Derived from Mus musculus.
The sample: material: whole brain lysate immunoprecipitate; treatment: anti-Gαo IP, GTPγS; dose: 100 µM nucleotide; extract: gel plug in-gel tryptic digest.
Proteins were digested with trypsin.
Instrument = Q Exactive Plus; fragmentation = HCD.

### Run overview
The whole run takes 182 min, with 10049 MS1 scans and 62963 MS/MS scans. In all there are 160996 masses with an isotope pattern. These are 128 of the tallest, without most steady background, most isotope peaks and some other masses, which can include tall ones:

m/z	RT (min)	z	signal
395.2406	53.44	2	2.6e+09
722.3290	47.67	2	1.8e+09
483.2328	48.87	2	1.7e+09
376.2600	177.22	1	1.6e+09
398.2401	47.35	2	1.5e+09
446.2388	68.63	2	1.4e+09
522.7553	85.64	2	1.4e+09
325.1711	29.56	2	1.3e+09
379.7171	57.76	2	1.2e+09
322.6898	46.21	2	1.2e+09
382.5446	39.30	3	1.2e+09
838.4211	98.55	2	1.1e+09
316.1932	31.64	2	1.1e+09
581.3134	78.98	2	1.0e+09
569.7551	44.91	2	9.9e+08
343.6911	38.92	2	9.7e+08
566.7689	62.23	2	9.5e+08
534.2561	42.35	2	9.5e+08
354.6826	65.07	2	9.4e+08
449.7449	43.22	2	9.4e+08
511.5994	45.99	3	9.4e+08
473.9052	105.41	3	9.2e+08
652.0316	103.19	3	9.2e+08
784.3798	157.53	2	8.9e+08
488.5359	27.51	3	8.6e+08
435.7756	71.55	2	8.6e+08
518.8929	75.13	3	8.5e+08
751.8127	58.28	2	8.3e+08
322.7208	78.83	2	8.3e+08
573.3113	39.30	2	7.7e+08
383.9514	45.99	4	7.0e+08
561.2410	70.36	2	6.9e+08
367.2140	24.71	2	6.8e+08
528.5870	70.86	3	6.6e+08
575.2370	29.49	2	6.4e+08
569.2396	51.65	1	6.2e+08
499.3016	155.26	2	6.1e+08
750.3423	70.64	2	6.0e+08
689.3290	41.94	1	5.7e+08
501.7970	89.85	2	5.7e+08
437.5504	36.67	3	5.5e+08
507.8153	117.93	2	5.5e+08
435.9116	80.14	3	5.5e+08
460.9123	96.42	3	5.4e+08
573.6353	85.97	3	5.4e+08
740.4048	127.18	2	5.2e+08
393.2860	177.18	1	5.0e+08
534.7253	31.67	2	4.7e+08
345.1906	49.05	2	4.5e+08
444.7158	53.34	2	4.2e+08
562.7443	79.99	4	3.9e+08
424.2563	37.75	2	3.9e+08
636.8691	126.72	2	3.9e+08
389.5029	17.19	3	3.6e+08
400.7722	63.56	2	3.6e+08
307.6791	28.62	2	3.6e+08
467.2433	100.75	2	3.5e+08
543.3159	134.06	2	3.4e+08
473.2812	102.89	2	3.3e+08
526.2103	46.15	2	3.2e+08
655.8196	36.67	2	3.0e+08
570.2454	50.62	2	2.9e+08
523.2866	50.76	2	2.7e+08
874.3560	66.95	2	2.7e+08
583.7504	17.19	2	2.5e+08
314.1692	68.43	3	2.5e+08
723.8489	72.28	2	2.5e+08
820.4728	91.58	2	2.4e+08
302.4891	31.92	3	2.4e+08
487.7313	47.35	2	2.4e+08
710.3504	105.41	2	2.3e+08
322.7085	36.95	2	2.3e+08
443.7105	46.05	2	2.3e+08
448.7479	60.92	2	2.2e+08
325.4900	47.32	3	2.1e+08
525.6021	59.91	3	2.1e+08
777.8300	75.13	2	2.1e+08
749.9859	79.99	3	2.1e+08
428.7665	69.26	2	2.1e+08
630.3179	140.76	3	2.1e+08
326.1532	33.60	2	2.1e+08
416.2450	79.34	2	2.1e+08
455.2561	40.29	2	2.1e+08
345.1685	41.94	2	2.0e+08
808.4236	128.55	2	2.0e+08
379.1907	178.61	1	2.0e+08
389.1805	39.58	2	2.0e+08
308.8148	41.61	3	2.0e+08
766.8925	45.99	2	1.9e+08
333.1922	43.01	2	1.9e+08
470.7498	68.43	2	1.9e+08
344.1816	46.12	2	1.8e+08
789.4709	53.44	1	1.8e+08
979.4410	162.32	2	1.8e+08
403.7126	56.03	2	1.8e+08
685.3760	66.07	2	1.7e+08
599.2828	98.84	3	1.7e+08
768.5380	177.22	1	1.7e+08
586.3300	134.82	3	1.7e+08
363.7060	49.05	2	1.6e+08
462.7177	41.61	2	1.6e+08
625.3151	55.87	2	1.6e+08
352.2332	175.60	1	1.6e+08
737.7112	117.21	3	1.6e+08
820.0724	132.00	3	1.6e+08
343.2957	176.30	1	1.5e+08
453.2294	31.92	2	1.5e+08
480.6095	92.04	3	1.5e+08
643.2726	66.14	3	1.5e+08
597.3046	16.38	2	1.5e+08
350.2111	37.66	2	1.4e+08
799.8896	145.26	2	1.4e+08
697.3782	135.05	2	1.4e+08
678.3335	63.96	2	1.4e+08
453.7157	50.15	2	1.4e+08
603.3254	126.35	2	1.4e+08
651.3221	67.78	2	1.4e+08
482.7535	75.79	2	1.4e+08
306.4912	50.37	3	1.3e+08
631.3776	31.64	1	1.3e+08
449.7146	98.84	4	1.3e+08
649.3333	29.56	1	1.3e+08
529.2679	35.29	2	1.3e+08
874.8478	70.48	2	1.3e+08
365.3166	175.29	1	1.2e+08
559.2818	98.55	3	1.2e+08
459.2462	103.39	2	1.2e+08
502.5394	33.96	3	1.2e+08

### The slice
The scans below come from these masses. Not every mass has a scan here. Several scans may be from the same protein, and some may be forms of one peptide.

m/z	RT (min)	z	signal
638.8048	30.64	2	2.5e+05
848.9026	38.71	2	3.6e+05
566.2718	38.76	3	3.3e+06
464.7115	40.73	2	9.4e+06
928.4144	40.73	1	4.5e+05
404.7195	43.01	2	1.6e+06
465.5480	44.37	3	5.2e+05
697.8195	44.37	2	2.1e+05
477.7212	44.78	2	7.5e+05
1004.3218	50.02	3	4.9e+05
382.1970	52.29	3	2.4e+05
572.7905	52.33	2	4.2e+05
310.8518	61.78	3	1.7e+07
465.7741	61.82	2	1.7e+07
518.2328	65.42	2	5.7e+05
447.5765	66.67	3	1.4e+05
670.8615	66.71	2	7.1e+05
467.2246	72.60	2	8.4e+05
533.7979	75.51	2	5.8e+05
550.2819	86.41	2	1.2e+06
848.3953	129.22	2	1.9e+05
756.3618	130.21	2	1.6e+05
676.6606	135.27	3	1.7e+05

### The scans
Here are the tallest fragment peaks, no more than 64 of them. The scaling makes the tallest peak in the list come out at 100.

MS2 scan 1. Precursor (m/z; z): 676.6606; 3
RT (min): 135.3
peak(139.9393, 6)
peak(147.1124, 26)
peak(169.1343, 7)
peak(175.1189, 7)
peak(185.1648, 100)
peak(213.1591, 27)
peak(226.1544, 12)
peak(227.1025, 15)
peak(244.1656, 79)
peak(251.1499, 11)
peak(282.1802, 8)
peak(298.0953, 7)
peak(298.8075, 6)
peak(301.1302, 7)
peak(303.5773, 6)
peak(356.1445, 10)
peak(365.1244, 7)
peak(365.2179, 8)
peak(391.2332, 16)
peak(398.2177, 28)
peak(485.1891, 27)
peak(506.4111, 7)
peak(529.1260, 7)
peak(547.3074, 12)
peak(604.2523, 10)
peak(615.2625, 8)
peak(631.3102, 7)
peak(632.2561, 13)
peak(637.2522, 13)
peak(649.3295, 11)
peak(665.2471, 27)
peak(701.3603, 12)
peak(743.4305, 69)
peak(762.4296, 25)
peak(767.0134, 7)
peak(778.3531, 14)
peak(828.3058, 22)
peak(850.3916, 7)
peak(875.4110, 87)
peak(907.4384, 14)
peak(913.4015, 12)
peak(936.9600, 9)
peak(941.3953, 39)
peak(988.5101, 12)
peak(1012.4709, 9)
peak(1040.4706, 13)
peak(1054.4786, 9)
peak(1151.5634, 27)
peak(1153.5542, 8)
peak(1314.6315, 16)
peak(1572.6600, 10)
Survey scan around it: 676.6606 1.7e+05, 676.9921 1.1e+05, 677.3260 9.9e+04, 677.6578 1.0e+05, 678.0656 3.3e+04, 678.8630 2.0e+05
Peak annotations:
ion	m/z
y1 +K	147.1124
y2 +P	244.1656
y3 +F	391.2332
y5 +EQ[Deamidated]	649.3295
y6 +E	778.3531
y7 +P	875.4110
y8 +L	988.5101
y9 +Y	1151.5634
y10 +Y	1314.6315
b2 +VL	213.1591
b8	1040.4706
b9 +L	1153.5542
y2-H2O	226.1544
y5-H2O	631.3102
a2	185.1648
a8	1012.4709
int PE	227.1025
int C[Carbamidomethyl]H	298.0953
int HY	301.1302
int PEE	356.1445
int PEEQ[Deamidated]	485.1891
int PEEQ[Deamidated]F	632.2561
Ranking:
- VLGFC[Carbamidomethyl]HYYLPEEQ[Deamidated]FPK (0.98)
Protein: Sodium/potassium-transporting ATPase subunit alpha-3 (Atp1a3, Q6PIC6)

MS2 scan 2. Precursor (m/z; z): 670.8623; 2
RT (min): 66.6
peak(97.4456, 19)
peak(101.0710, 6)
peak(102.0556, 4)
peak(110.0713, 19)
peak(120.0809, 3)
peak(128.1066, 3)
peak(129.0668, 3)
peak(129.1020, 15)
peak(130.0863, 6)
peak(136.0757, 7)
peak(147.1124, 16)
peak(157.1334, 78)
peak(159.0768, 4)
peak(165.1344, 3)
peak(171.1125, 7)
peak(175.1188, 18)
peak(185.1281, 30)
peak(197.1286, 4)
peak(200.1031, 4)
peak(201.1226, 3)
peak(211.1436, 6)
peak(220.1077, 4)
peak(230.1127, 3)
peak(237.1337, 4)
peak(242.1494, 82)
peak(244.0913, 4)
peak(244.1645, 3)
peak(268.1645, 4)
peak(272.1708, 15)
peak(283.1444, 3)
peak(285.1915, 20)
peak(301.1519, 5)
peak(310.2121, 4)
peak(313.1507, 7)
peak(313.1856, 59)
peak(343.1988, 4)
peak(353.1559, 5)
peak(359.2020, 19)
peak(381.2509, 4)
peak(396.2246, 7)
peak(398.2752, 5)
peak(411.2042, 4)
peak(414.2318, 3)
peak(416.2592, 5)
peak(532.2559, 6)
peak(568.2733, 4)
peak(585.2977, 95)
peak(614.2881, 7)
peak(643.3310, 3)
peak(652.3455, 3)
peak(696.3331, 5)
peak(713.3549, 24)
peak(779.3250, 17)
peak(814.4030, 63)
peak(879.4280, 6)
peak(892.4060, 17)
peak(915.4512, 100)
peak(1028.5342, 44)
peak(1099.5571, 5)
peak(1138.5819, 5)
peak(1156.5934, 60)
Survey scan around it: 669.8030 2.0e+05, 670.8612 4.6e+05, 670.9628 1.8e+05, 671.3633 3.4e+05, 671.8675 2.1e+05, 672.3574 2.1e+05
Peak annotations:
ion	m/z
y1 +R	175.1188
y2 +P	272.1708
y3 +S	359.2020
y5 +PE	585.2977
y6 +Q	713.3549
y7 +T	814.4030
y8 +T	915.4512
y9 +L	1028.5342
y11 +GA	1156.5934
b2 +AI	185.1281
b3 +G	242.1494
b4 +A	313.1856
y5-NH3	568.2733
y6-NH3	696.3331
y11-H2O	1138.5819
a2	157.1334
a4	285.1915
int GA	129.0668
int IG	171.1125
int TQ	230.1127
int GALT	343.1988
Q immonium	101.0710
E immonium	102.0556
Ranking:
- AIGALTTQPESPR (0.99)
Protein: Synaptic vesicle glycoprotein 2A (Sv2a, Q9JIS5)

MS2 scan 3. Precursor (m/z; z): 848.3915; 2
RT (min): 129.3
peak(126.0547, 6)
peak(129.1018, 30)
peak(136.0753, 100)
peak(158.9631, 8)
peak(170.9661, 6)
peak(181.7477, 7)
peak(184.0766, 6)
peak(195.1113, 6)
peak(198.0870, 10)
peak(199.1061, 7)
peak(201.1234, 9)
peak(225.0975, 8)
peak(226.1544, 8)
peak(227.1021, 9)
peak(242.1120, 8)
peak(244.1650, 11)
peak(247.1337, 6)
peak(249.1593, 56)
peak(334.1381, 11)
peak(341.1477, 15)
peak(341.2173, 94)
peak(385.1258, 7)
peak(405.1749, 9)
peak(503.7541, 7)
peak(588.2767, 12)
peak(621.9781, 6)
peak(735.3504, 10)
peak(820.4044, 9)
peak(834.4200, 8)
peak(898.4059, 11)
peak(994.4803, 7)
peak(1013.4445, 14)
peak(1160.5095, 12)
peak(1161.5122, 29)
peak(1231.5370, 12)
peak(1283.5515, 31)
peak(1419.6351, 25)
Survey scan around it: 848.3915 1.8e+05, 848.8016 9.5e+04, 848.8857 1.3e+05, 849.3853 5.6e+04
Peak annotations:
ion	m/z
y2 +PK	244.1650
y3 +P	341.2173
y5 +SC[Carbamidomethyl]	588.2767
y6 +F	735.3504
y7 +Y	898.4059
y8 +D	1013.4445
y9 +F	1160.5095
y10 +A	1231.5370
y12 +ST	1419.6351
y1-H2O	129.1018
y2-H2O	226.1544
a2	249.1593
int PP	195.1113
int AFD	334.1381
Y immonium	136.0753
Ranking:
- IYSTAFDYFSC[Carbamidomethyl]PPK (0.99)
Protein: Phosphatidylinositol 4-kinase alpha (Pi4ka, E9Q3L2)

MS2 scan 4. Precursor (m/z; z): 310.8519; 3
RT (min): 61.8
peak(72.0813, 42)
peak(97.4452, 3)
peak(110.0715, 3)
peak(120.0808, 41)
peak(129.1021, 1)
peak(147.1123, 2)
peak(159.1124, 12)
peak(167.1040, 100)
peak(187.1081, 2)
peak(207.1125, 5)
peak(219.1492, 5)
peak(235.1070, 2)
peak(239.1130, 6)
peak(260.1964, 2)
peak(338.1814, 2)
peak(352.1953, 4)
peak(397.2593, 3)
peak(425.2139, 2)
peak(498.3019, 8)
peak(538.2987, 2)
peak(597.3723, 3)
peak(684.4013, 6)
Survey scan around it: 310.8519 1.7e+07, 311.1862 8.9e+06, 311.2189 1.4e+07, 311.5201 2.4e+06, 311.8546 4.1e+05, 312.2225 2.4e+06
Peak annotations:
ion	m/z
y1 +K	147.1123
y2 +I	260.1964
y3 +H	397.2593
y4 +T	498.3019
y5 +V	597.3723
y6 +S	684.4013
y1-H2O	129.1021
a2	219.1492
int SV-CO	159.1124
int SV	187.1081
int FS-CO	207.1125
int FS	235.1070
int TH	239.1130
int VTH	338.1814
int THI	352.1953
int SVTH	425.2139
V immonium	72.0813
H immonium	110.0715
F immonium	120.0808
Ranking:
- VFSVTHIK (0.99)
Protein: Synaptic vesicle glycoprotein 2A (Sv2a, Q9JIS5)

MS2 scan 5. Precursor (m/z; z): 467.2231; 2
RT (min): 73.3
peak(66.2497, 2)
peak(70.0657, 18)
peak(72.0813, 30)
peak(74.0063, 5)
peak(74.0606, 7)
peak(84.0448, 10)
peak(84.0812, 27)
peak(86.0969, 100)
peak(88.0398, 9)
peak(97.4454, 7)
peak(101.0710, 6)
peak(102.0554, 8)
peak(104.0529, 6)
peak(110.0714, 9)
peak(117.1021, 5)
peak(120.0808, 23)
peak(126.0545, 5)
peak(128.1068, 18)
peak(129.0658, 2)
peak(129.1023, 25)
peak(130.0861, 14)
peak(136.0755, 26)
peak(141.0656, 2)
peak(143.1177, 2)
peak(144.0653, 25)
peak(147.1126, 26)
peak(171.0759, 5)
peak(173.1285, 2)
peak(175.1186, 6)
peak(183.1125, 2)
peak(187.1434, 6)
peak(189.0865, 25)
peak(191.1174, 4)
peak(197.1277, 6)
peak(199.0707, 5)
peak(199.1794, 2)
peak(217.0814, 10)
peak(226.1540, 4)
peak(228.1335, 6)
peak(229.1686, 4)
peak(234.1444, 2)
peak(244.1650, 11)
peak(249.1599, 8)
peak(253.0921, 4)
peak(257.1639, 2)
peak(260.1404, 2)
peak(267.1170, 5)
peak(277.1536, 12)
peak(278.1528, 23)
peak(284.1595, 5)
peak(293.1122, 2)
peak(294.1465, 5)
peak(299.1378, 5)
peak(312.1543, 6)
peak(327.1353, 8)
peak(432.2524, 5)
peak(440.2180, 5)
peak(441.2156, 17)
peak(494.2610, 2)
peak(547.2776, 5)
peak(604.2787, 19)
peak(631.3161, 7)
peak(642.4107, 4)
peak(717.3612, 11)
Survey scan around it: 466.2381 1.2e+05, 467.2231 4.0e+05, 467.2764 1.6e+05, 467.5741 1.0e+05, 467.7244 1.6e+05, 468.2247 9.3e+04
Peak annotations:
ion	m/z
y1 +K	147.1126
y2 +M	278.1528
y3 +Y	441.2156
y4 +Y	604.2787
y5 +L	717.3612
b2 +DT	217.0814
y1-H2O	129.1023
y1-NH3	130.0861
y2-H2O	260.1404
b2-H2O	199.0707
b3-H2O	312.1543
a1	88.0398
a2	189.0865
int LY-CO	249.1599
int LY	277.1536
int YY-CO	299.1378
int YY	327.1353
int LYY	440.2180
T immonium	74.0606
K-NH3 immonium	84.0812
L/I immonium	86.0969
M immonium	104.0529
Y immonium	136.0755
Ranking:
- DTLYYMK (0.99)
Protein: Phosphatidylinositol 4-kinase alpha (Pi4ka, E9Q3L2)

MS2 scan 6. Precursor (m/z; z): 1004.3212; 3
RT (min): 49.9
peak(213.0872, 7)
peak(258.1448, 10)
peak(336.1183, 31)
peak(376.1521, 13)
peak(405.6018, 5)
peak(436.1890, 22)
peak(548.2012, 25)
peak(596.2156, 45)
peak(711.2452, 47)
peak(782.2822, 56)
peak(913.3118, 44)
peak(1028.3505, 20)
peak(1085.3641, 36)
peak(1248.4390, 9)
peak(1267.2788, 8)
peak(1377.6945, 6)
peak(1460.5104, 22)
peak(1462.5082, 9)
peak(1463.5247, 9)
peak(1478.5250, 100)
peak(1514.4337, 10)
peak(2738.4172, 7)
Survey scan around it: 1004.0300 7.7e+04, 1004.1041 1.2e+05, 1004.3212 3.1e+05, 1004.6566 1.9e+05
Peak annotations: nothing assigned
Ranking: no peptide assigned

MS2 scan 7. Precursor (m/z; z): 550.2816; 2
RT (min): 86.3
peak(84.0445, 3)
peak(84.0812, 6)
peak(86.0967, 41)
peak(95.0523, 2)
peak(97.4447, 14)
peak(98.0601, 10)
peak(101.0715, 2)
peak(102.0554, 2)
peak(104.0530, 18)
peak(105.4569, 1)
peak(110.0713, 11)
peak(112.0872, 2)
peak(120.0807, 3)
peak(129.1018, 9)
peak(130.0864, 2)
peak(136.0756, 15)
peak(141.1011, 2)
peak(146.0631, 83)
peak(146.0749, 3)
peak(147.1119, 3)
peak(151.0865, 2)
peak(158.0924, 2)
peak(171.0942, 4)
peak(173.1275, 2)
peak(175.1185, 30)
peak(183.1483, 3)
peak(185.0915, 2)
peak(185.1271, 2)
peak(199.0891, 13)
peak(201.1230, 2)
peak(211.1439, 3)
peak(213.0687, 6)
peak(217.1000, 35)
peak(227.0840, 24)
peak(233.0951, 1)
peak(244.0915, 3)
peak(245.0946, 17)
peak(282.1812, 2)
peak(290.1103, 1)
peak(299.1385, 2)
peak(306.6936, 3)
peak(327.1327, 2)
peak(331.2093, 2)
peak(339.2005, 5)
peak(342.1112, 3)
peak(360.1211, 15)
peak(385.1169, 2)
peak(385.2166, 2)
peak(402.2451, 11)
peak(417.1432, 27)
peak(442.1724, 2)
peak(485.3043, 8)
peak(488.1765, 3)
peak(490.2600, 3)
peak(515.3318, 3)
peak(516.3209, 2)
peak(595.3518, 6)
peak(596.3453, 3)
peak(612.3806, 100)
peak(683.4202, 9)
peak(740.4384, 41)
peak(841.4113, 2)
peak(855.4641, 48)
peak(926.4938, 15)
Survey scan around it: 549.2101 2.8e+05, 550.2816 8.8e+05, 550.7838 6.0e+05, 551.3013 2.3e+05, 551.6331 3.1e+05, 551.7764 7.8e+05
Peak annotations:
ion	m/z
y1 +R	175.1185
y3 +GV	331.2093
y4 +A	402.2451
y5 +L	515.3318
y6 +P	612.3806
y6²⁺	306.6936
y7 +A	683.4202
y8 +G	740.4384
y9 +D	855.4641
y10 +A	926.4938
b2 +[Acetyl]-MA	245.0946
b3 +D	360.1211
b4 +G	417.1432
b5 +A	488.1765
y1-NH3	158.0924
y4-NH3	385.2166
y6-NH3	595.3518
b2-H2O	227.0840
b3-H2O	342.1112
a1	146.0631
a2	217.1000
int PL-CO	183.1483
int LA	185.1271
int PL	211.1439
int ADG	244.0915
int APL	282.1812
int GAPL	339.2005
L/I immonium	86.0967
M immonium	104.0530
R-NH3 immonium	112.0872
Ranking:
- [Acetyl]-MADGAPLAGVR (0.85)
Protein: Synaptic vesicle glycoprotein 2A (Sv2a, Q9JIS5)

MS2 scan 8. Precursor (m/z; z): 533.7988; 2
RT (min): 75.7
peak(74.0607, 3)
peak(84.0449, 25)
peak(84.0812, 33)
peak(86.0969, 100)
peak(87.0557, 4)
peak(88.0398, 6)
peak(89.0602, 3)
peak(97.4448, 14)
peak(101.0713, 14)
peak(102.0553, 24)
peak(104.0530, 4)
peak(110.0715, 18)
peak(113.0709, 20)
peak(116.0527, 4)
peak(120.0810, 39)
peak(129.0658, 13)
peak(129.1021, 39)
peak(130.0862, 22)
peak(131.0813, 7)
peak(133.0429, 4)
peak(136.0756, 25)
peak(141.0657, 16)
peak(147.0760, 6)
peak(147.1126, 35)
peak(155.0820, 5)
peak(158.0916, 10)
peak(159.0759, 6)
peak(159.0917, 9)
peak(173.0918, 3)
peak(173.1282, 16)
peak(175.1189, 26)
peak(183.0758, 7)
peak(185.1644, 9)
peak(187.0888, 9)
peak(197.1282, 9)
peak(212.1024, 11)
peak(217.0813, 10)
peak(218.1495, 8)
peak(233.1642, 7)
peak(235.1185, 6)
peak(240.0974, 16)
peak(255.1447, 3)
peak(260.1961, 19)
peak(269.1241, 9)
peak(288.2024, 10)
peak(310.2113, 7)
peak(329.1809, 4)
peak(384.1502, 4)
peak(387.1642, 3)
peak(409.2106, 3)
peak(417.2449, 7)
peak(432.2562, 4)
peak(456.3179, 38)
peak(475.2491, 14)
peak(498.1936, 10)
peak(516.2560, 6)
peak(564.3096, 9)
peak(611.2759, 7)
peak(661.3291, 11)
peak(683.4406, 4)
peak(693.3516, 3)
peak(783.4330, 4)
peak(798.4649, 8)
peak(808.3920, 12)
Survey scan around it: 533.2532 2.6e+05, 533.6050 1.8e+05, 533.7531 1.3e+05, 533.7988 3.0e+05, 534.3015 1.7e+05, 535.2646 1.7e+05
Peak annotations:
ion	m/z
y1 +K	147.1126
y2 +L	260.1961
y4 +PV	456.3179
y6 +NI	683.4406
y7 +D	798.4649
b1 +[Delta:H(2)C(2)]-G	84.0449
b2 +G	141.0657
b3 +Q	269.1241
b4 +D	384.1502
b5 +N	498.1936
b6 +I	611.2759
y1-H2O	129.1021
y1-NH3	130.0862
a2	113.0709
int IPV	310.2113
K-NH3 immonium	84.0812
L/I immonium	86.0969
N immonium	87.0557
D immonium	88.0398
Q immonium	101.0713
Ranking:
- [Delta:H(2)C(2)]-GGQDNIPVLK (0.85)
Protein: Sodium/potassium-transporting ATPase subunit alpha-3 (Atp1a3, Q6PIC6)

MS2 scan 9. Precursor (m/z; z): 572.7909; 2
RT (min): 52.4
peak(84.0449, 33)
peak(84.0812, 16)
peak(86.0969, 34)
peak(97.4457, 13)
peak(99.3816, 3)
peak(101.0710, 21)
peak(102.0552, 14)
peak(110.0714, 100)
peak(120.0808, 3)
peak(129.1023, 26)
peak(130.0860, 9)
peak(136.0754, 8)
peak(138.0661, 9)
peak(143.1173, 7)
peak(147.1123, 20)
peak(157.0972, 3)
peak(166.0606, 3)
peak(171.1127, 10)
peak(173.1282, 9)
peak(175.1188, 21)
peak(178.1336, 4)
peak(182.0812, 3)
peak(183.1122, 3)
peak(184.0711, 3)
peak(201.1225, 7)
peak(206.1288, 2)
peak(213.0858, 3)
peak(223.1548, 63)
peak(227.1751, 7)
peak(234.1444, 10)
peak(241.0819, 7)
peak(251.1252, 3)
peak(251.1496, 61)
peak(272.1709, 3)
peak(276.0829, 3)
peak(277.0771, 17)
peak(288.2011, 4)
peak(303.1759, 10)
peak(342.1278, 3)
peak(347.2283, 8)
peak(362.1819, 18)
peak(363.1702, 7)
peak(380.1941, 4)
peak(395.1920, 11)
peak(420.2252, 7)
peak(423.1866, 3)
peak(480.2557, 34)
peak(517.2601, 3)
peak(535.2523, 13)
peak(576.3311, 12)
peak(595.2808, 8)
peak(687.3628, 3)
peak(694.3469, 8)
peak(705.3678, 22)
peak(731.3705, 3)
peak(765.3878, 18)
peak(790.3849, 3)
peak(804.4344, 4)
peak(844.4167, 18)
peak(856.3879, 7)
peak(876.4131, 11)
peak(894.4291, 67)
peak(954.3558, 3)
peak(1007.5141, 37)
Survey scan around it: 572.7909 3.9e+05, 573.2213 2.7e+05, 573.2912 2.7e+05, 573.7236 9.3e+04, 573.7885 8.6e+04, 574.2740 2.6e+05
Peak annotations:
ion	m/z
y1 +R	175.1188
y4 +YAA	480.2557
y5 +D	595.2808
y6 +V	694.3469
y7 +A	765.3878
y8 +Q[Deamidated]	894.4291
y9 +L	1007.5141
b2 +HL	251.1496
b3 +Q[Deamidated]	380.1941
y8-H2O	876.4131
b3-H2O	362.1819
a2	223.1548
int AV-CO	143.1173
int AV	171.1127
L/I immonium	86.0969
H immonium	110.0714
Y immonium	136.0754
Ranking:
- HLQ[Deamidated]AVDYAAR (0.99)
Protein: Synaptic vesicle glycoprotein 2A (Sv2a, Q9JIS5)

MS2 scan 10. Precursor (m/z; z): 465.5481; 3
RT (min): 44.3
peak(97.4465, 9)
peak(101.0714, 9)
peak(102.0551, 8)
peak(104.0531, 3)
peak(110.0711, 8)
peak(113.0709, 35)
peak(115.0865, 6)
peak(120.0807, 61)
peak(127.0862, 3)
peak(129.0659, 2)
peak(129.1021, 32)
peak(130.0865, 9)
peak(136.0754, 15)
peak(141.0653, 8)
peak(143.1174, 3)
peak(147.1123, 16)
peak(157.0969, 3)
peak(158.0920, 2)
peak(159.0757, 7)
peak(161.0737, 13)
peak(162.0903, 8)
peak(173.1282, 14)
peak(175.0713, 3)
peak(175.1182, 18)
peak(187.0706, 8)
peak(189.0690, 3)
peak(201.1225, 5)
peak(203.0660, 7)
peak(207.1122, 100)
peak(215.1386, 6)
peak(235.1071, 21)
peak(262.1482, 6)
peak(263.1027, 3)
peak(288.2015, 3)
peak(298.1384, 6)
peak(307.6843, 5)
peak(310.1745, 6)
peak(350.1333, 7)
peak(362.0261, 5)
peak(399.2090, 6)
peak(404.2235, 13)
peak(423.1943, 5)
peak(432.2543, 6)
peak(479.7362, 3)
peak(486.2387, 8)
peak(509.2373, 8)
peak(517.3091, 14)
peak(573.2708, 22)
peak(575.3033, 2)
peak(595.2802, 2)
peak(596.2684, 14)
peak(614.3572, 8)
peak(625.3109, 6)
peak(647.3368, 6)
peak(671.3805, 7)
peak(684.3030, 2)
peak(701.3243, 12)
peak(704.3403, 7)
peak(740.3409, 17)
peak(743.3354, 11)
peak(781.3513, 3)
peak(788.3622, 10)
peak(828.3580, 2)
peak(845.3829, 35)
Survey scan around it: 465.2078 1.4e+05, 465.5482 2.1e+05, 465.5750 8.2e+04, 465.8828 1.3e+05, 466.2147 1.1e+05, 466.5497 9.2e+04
Peak annotations:
ion	m/z
y1 +R	175.1182
y2 +S	262.1482
y3 +H	399.2090
y4 +S	486.2387
y5 +S	573.2708
y6 +Q	701.3243
y7 +S	788.3622
y8 +G	845.3829
y8²⁺	423.1943
y9²⁺ +L	479.7362
b2 +SF	235.1071
b3 +D	350.1333
y1-NH3	158.0920
y6-NH3	684.3030
y8-NH3	828.3580
a2	207.1122
int SL-CO	173.1282
int SS	175.0713
int SL	201.1225
int DS	203.0660
int FD	263.1027
Q immonium	101.0714
H immonium	110.0711
F immonium	120.0807
Ranking:
- SFDSLGSQSSHSR (0.99)
Protein: Rho guanine nucleotide exchange factor 7 (Arhgef7, Q9ES28)

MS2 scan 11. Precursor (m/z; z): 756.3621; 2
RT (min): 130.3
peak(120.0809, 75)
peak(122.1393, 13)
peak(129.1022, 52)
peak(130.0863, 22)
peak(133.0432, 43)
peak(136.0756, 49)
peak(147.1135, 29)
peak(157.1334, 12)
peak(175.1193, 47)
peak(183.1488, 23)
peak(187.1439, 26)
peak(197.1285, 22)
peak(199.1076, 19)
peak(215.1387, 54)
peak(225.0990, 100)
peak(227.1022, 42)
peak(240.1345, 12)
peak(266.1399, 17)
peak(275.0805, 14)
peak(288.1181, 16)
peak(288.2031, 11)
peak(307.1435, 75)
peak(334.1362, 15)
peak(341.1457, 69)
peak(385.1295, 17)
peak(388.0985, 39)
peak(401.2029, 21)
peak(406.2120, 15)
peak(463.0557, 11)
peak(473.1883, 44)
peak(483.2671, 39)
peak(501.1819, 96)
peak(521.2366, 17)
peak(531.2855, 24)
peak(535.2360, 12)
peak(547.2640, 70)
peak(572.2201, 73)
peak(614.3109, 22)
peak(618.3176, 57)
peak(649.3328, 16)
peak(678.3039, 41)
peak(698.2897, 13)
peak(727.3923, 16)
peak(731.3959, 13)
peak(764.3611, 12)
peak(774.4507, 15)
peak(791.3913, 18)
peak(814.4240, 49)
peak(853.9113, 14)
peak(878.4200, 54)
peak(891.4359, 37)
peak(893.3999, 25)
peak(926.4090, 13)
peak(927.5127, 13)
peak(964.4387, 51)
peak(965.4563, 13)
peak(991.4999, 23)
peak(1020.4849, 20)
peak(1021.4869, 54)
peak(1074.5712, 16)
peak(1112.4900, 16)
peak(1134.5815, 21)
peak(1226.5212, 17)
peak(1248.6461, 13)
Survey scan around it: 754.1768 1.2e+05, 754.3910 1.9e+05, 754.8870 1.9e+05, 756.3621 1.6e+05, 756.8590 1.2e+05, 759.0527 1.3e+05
Peak annotations:
ion	m/z
y1 +R	175.1193
y4 +PQM[Oxidation]	547.2640
y5 +M	678.3039
y6 +L	791.3913
y7 +S	878.4200
y8 +L	991.4999
b9	965.4563
y4-CH4SO	483.2671
y5-CH4SO	614.3109
y6-CH4SO	727.3923
y7-CH4SO	814.4240
y9-CH4SO	1074.5712
a2	129.1022
F immonium	120.0809
C(cam) immonium	133.0432
Ranking:
- VGGC[Carbamidomethyl]FLSLMPQM[Oxidation]R (0.99)
Protein: Rho guanine nucleotide exchange factor 7 (Arhgef7, Q9ES28)

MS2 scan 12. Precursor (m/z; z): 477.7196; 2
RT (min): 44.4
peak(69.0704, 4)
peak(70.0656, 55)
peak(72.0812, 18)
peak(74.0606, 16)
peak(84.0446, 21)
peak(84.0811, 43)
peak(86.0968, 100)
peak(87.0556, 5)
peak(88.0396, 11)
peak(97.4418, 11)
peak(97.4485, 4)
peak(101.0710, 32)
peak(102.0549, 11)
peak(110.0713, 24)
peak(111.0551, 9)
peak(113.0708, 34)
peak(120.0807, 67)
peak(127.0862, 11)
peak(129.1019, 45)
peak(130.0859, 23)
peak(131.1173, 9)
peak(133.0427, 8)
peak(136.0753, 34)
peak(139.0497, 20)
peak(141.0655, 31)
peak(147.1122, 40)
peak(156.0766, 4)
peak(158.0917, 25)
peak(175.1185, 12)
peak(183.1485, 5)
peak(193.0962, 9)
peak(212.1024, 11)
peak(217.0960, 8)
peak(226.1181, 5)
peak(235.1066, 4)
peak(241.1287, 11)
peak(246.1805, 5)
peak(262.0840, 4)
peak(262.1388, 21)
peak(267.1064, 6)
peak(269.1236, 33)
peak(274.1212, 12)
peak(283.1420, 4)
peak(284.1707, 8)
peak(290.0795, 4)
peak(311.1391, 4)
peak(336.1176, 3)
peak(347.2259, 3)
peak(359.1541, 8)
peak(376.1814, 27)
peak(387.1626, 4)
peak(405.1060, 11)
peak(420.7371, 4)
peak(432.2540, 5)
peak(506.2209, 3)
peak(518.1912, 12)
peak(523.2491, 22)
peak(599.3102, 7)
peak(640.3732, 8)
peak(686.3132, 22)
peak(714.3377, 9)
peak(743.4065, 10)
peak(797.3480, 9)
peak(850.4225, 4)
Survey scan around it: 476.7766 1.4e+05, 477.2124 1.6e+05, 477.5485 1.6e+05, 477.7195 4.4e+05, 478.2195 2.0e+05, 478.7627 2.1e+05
Peak annotations:
ion	m/z
y1 +K	147.1122
y2 +D	262.1388
y3 +N	376.1814
y4 +F	523.2491
y5 +Y	686.3132
b1 +[Delta:H(2)C(2)]-G	84.0446
b2 +G	141.0655
b3 +Q	269.1236
y1-H2O	129.1019
y1-NH3	130.0859
y3-NH3	359.1541
y4-NH3	506.2209
y6-NH3	797.3480
a2	113.0708
a3	241.1287
K-NH3 immonium	84.0811
N immonium	87.0556
D immonium	88.0396
Q immonium	101.0710
F immonium	120.0807
Y immonium	136.0753
Ranking:
- [Delta:H(2)C(2)]-GGQYFNDK (0.85)
Protein: Synaptic vesicle glycoprotein 2A (Sv2a, Q9JIS5)

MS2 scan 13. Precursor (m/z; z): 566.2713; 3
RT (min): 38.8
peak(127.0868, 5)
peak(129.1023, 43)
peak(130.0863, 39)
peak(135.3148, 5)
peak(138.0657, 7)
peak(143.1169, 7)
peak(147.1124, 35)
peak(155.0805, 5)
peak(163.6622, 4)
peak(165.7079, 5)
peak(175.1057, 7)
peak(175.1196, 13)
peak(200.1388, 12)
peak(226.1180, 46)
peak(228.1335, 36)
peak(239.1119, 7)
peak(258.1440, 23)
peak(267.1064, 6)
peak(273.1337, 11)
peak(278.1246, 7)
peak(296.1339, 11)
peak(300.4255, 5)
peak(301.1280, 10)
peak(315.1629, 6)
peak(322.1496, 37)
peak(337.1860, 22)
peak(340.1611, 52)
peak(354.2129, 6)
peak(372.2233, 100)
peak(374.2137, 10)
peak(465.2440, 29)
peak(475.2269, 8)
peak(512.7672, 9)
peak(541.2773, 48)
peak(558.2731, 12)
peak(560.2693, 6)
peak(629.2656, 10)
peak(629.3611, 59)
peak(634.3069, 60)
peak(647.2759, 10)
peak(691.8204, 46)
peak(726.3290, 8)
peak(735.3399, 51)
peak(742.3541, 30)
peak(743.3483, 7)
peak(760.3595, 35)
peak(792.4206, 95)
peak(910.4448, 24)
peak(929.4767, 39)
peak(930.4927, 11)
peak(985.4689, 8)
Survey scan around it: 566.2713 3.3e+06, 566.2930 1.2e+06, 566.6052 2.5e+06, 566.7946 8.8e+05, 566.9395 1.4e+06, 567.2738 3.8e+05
Peak annotations:
ion	m/z
y1 +R	175.1196
y3 +AQ	374.2137
y5 +GE	560.2693
y10²⁺	512.7672
y11²⁺ +G	541.2773
y13²⁺ +GE	634.3069
y14²⁺ +D	691.8204
y15²⁺ +S	735.3399
b3 +GGL	228.1335
b4 +S	315.1629
y9-NH3	910.4448
y15-H2O²⁺	726.3290
a3	200.1388
int GLS	258.1440
Ranking:
- GGLSDGEGPPGGRGEAQR (0.90)
Protein: Synaptic vesicle glycoprotein 2A (Sv2a, Q9JIS5)
Apparently also in the isolation window: TTHYGSLPQK (2+, m/z 566.29): y1 147.1124, b3 340.1611, y3 372.2233, y6 629.3611, b6 647.2759, b7 760.3595, y7 792.4206, y8 929.4767, b9 985.4689

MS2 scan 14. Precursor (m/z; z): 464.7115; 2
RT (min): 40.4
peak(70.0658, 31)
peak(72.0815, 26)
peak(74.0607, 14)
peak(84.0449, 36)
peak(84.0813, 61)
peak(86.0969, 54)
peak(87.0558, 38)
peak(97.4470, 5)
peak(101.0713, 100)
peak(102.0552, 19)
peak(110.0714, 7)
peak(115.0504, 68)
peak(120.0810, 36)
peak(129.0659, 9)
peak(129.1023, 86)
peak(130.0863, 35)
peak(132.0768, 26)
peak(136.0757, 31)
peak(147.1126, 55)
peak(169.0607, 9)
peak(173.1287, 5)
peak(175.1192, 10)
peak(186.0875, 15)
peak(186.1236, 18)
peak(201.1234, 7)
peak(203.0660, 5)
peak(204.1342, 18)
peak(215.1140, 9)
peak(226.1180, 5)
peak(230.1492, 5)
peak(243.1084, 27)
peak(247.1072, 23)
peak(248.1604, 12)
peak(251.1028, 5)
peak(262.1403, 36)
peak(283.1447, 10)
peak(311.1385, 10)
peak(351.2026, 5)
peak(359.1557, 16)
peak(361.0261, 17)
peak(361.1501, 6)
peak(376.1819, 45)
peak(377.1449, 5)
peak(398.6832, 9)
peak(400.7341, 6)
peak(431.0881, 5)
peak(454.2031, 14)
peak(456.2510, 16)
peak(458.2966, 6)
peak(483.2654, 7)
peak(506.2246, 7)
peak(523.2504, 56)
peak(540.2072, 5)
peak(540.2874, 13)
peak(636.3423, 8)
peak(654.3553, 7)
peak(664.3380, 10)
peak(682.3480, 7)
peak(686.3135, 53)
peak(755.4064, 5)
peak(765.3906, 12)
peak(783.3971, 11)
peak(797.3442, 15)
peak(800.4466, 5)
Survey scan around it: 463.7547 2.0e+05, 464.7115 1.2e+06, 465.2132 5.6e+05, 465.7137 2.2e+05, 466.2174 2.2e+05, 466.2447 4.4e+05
Against scan 12, the neutral mass is about 26.02 Da lighter. Shared peaks include scan 12's y1, y2, y3, y4 and y5. Moved by the same mass: that scan's b2 to 115.0504, b3 to 243.1084.
Peak annotations:
ion	m/z
y1 +K	147.1126
y2 +D	262.1403
y3 +N	376.1819
y4 +F	523.2504
y5 +Y	686.3135
b2 +GG	115.0504
b3 +Q	243.1084
y1-H2O	129.1023
y1-NH3	130.0863
y3-NH3	359.1557
y4-NH3	506.2246
y6-NH3	797.3442
y6-H2O²⁺	398.6832
a2	87.0558
a3	215.1140
int GQ	186.0875
int YF-CO	283.1447
int YF	311.1385
int FND	377.1449
int YFND	540.2072
Q-NH3 immonium	84.0449
K-NH3 immonium	84.0813
Q immonium	101.0713
F immonium	120.0810
Y immonium	136.0757
Ranking:
- GGQYFNDK (0.99)
Protein: Synaptic vesicle glycoprotein 2A (Sv2a, Q9JIS5)

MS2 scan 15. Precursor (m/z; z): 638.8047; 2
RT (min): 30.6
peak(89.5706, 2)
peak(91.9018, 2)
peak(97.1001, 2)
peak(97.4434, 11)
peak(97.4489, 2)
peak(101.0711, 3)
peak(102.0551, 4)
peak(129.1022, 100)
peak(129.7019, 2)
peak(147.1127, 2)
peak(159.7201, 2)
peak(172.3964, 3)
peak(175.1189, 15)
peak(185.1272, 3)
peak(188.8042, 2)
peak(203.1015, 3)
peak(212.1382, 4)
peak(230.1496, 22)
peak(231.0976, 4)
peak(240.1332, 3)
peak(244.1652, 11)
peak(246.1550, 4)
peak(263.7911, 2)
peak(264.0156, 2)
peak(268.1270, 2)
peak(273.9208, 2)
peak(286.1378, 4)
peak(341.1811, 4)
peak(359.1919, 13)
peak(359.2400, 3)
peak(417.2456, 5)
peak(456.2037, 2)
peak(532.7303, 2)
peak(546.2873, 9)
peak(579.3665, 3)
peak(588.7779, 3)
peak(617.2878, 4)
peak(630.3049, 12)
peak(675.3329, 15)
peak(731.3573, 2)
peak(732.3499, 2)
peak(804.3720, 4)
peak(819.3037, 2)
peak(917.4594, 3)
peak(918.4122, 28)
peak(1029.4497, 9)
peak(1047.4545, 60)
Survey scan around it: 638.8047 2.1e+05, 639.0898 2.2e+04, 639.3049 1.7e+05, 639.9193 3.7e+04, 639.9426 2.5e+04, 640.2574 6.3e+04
Peak annotations:
ion	m/z
y1 +R	175.1189
y3 +LE	417.2456
y4 +E	546.2873
y5 +E	675.3329
y6 +E	804.3720
y7 +N	918.4122
y8 +E	1047.4545
b2 +TK	230.1496
b3 +E	359.1919
y8-H2O	1029.4497
b2-H2O	212.1382
b3-H2O	341.1811
b4-NH3	456.2037
E immonium	102.0551
Ranking:
- TKENEEELER (0.99)
Protein: Phosphatidylinositol 4-kinase alpha (Pi4ka, E9Q3L2)

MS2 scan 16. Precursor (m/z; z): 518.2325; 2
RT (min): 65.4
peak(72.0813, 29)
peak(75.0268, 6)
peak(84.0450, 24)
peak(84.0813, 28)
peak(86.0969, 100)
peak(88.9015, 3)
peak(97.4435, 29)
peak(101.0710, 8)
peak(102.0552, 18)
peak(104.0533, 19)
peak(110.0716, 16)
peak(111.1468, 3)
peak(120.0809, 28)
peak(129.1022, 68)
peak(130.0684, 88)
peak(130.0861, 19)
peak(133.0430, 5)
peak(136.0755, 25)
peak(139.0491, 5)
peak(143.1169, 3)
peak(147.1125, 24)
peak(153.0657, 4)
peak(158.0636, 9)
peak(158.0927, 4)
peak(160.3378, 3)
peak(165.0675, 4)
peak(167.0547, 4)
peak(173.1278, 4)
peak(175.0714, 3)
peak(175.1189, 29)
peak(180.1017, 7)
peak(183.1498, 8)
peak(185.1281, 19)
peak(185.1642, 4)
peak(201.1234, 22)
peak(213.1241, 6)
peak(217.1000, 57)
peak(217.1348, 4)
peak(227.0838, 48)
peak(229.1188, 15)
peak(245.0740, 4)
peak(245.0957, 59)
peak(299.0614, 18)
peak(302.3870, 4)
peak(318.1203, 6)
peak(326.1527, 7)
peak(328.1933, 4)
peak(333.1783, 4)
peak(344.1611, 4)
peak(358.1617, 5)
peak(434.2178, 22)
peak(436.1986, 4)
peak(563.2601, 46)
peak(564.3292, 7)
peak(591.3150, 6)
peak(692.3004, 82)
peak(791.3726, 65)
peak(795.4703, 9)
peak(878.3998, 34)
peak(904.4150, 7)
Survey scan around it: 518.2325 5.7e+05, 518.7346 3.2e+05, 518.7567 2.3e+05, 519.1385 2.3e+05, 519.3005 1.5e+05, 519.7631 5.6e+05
Peak annotations:
ion	m/z
y1 +R	175.1189
y3 +VC[Carbamidomethyl]	434.2178
y4 +E	563.2601
y5 +E	692.3004
y6 +V	791.3726
y7 +S	878.3998
b1 +[Delta:H(2)C(2)]-M	158.0636
b2 +S	245.0957
b3 +V	344.1611
y1-NH3	158.0927
y2-NH3	318.1203
b2-H2O	227.0838
b3-H2O	326.1527
a1	130.0684
a2	217.1000
int VE-CO	201.1234
int VE	229.1188
int VEE	358.1617
V immonium	72.0813
E-H2O immonium	84.0450
E immonium	102.0552
M immonium	104.0533
C(cam) immonium	133.0430
Ranking:
- [Delta:H(2)C(2)]-MSVEEVC[Carbamidomethyl]R (0.85)
Protein: Sodium/potassium-transporting ATPase subunit alpha-3 (Atp1a3, Q6PIC6)

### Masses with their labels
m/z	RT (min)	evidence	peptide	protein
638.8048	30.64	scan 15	TKENEEELER	Pi4ka
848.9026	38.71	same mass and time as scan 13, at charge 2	GGLSDGEGPPGGRGEAQR	Sv2a
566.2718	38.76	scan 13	GGLSDGEGPPGGRGEAQR	Sv2a
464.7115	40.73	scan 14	GGQYFNDK	Sv2a
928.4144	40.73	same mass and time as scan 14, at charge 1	GGQYFNDK	Sv2a
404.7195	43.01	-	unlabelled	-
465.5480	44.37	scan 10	SFDSLGSQSSHSR	Arhgef7
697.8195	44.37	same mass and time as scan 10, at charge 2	SFDSLGSQSSHSR	Arhgef7
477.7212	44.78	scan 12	[Delta:H(2)C(2)]-GGQYFNDK	Sv2a
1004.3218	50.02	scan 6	unlabelled	-
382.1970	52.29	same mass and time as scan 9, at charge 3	HLQ[Deamidated]AVDYAAR	Sv2a
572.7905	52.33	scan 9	HLQ[Deamidated]AVDYAAR	Sv2a
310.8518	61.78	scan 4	VFSVTHIK	Sv2a
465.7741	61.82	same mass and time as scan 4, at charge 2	VFSVTHIK	Sv2a
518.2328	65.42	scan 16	[Delta:H(2)C(2)]-MSVEEVC[Carbamidomethyl]R	Atp1a3
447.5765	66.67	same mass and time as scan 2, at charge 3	AIGALTTQPESPR	Sv2a
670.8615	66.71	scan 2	AIGALTTQPESPR	Sv2a
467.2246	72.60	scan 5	DTLYYMK	Pi4ka
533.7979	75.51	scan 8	[Delta:H(2)C(2)]-GGQDNIPVLK	Atp1a3
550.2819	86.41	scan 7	[Acetyl]-MADGAPLAGVR	Sv2a
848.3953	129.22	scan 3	IYSTAFDYFSC[Carbamidomethyl]PPK	Pi4ka
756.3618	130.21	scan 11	VGGC[Carbamidomethyl]FLSLMPQM[Oxidation]R	Arhgef7
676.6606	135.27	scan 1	VLGFC[Carbamidomethyl]HYYLPEEQ[Deamidated]FPK	Atp1a3

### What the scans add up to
- Scans 1, 8 and 16: 3 peptides of Sodium/potassium-transporting ATPase subunit alpha-3 (Atp1a3, Q6PIC6). These scans cover residues 36-43, 425-434 and 542-557 of its 1013 residues.
- Scans 2, 4, 7, 9, 12, 13 and 14: 6 peptides of Synaptic vesicle glycoprotein 2A (Sv2a, Q9JIS5). These scans cover residues 113-141, 347-359, 391-398, 474-483 and 508-515 of its 742 residues.
- Scans 3, 5 and 15: 3 peptides of Phosphatidylinositol 4-kinase alpha (Pi4ka, E9Q3L2). These scans cover residues 386-392, 960-969 and 1381-1394 of its 2105 residues.
- Scans 10 and 11: 2 peptides of Rho guanine nucleotide exchange factor 7 (Arhgef7, Q9ES28). These scans cover residues 132-144 and 325-337 of its 862 residues.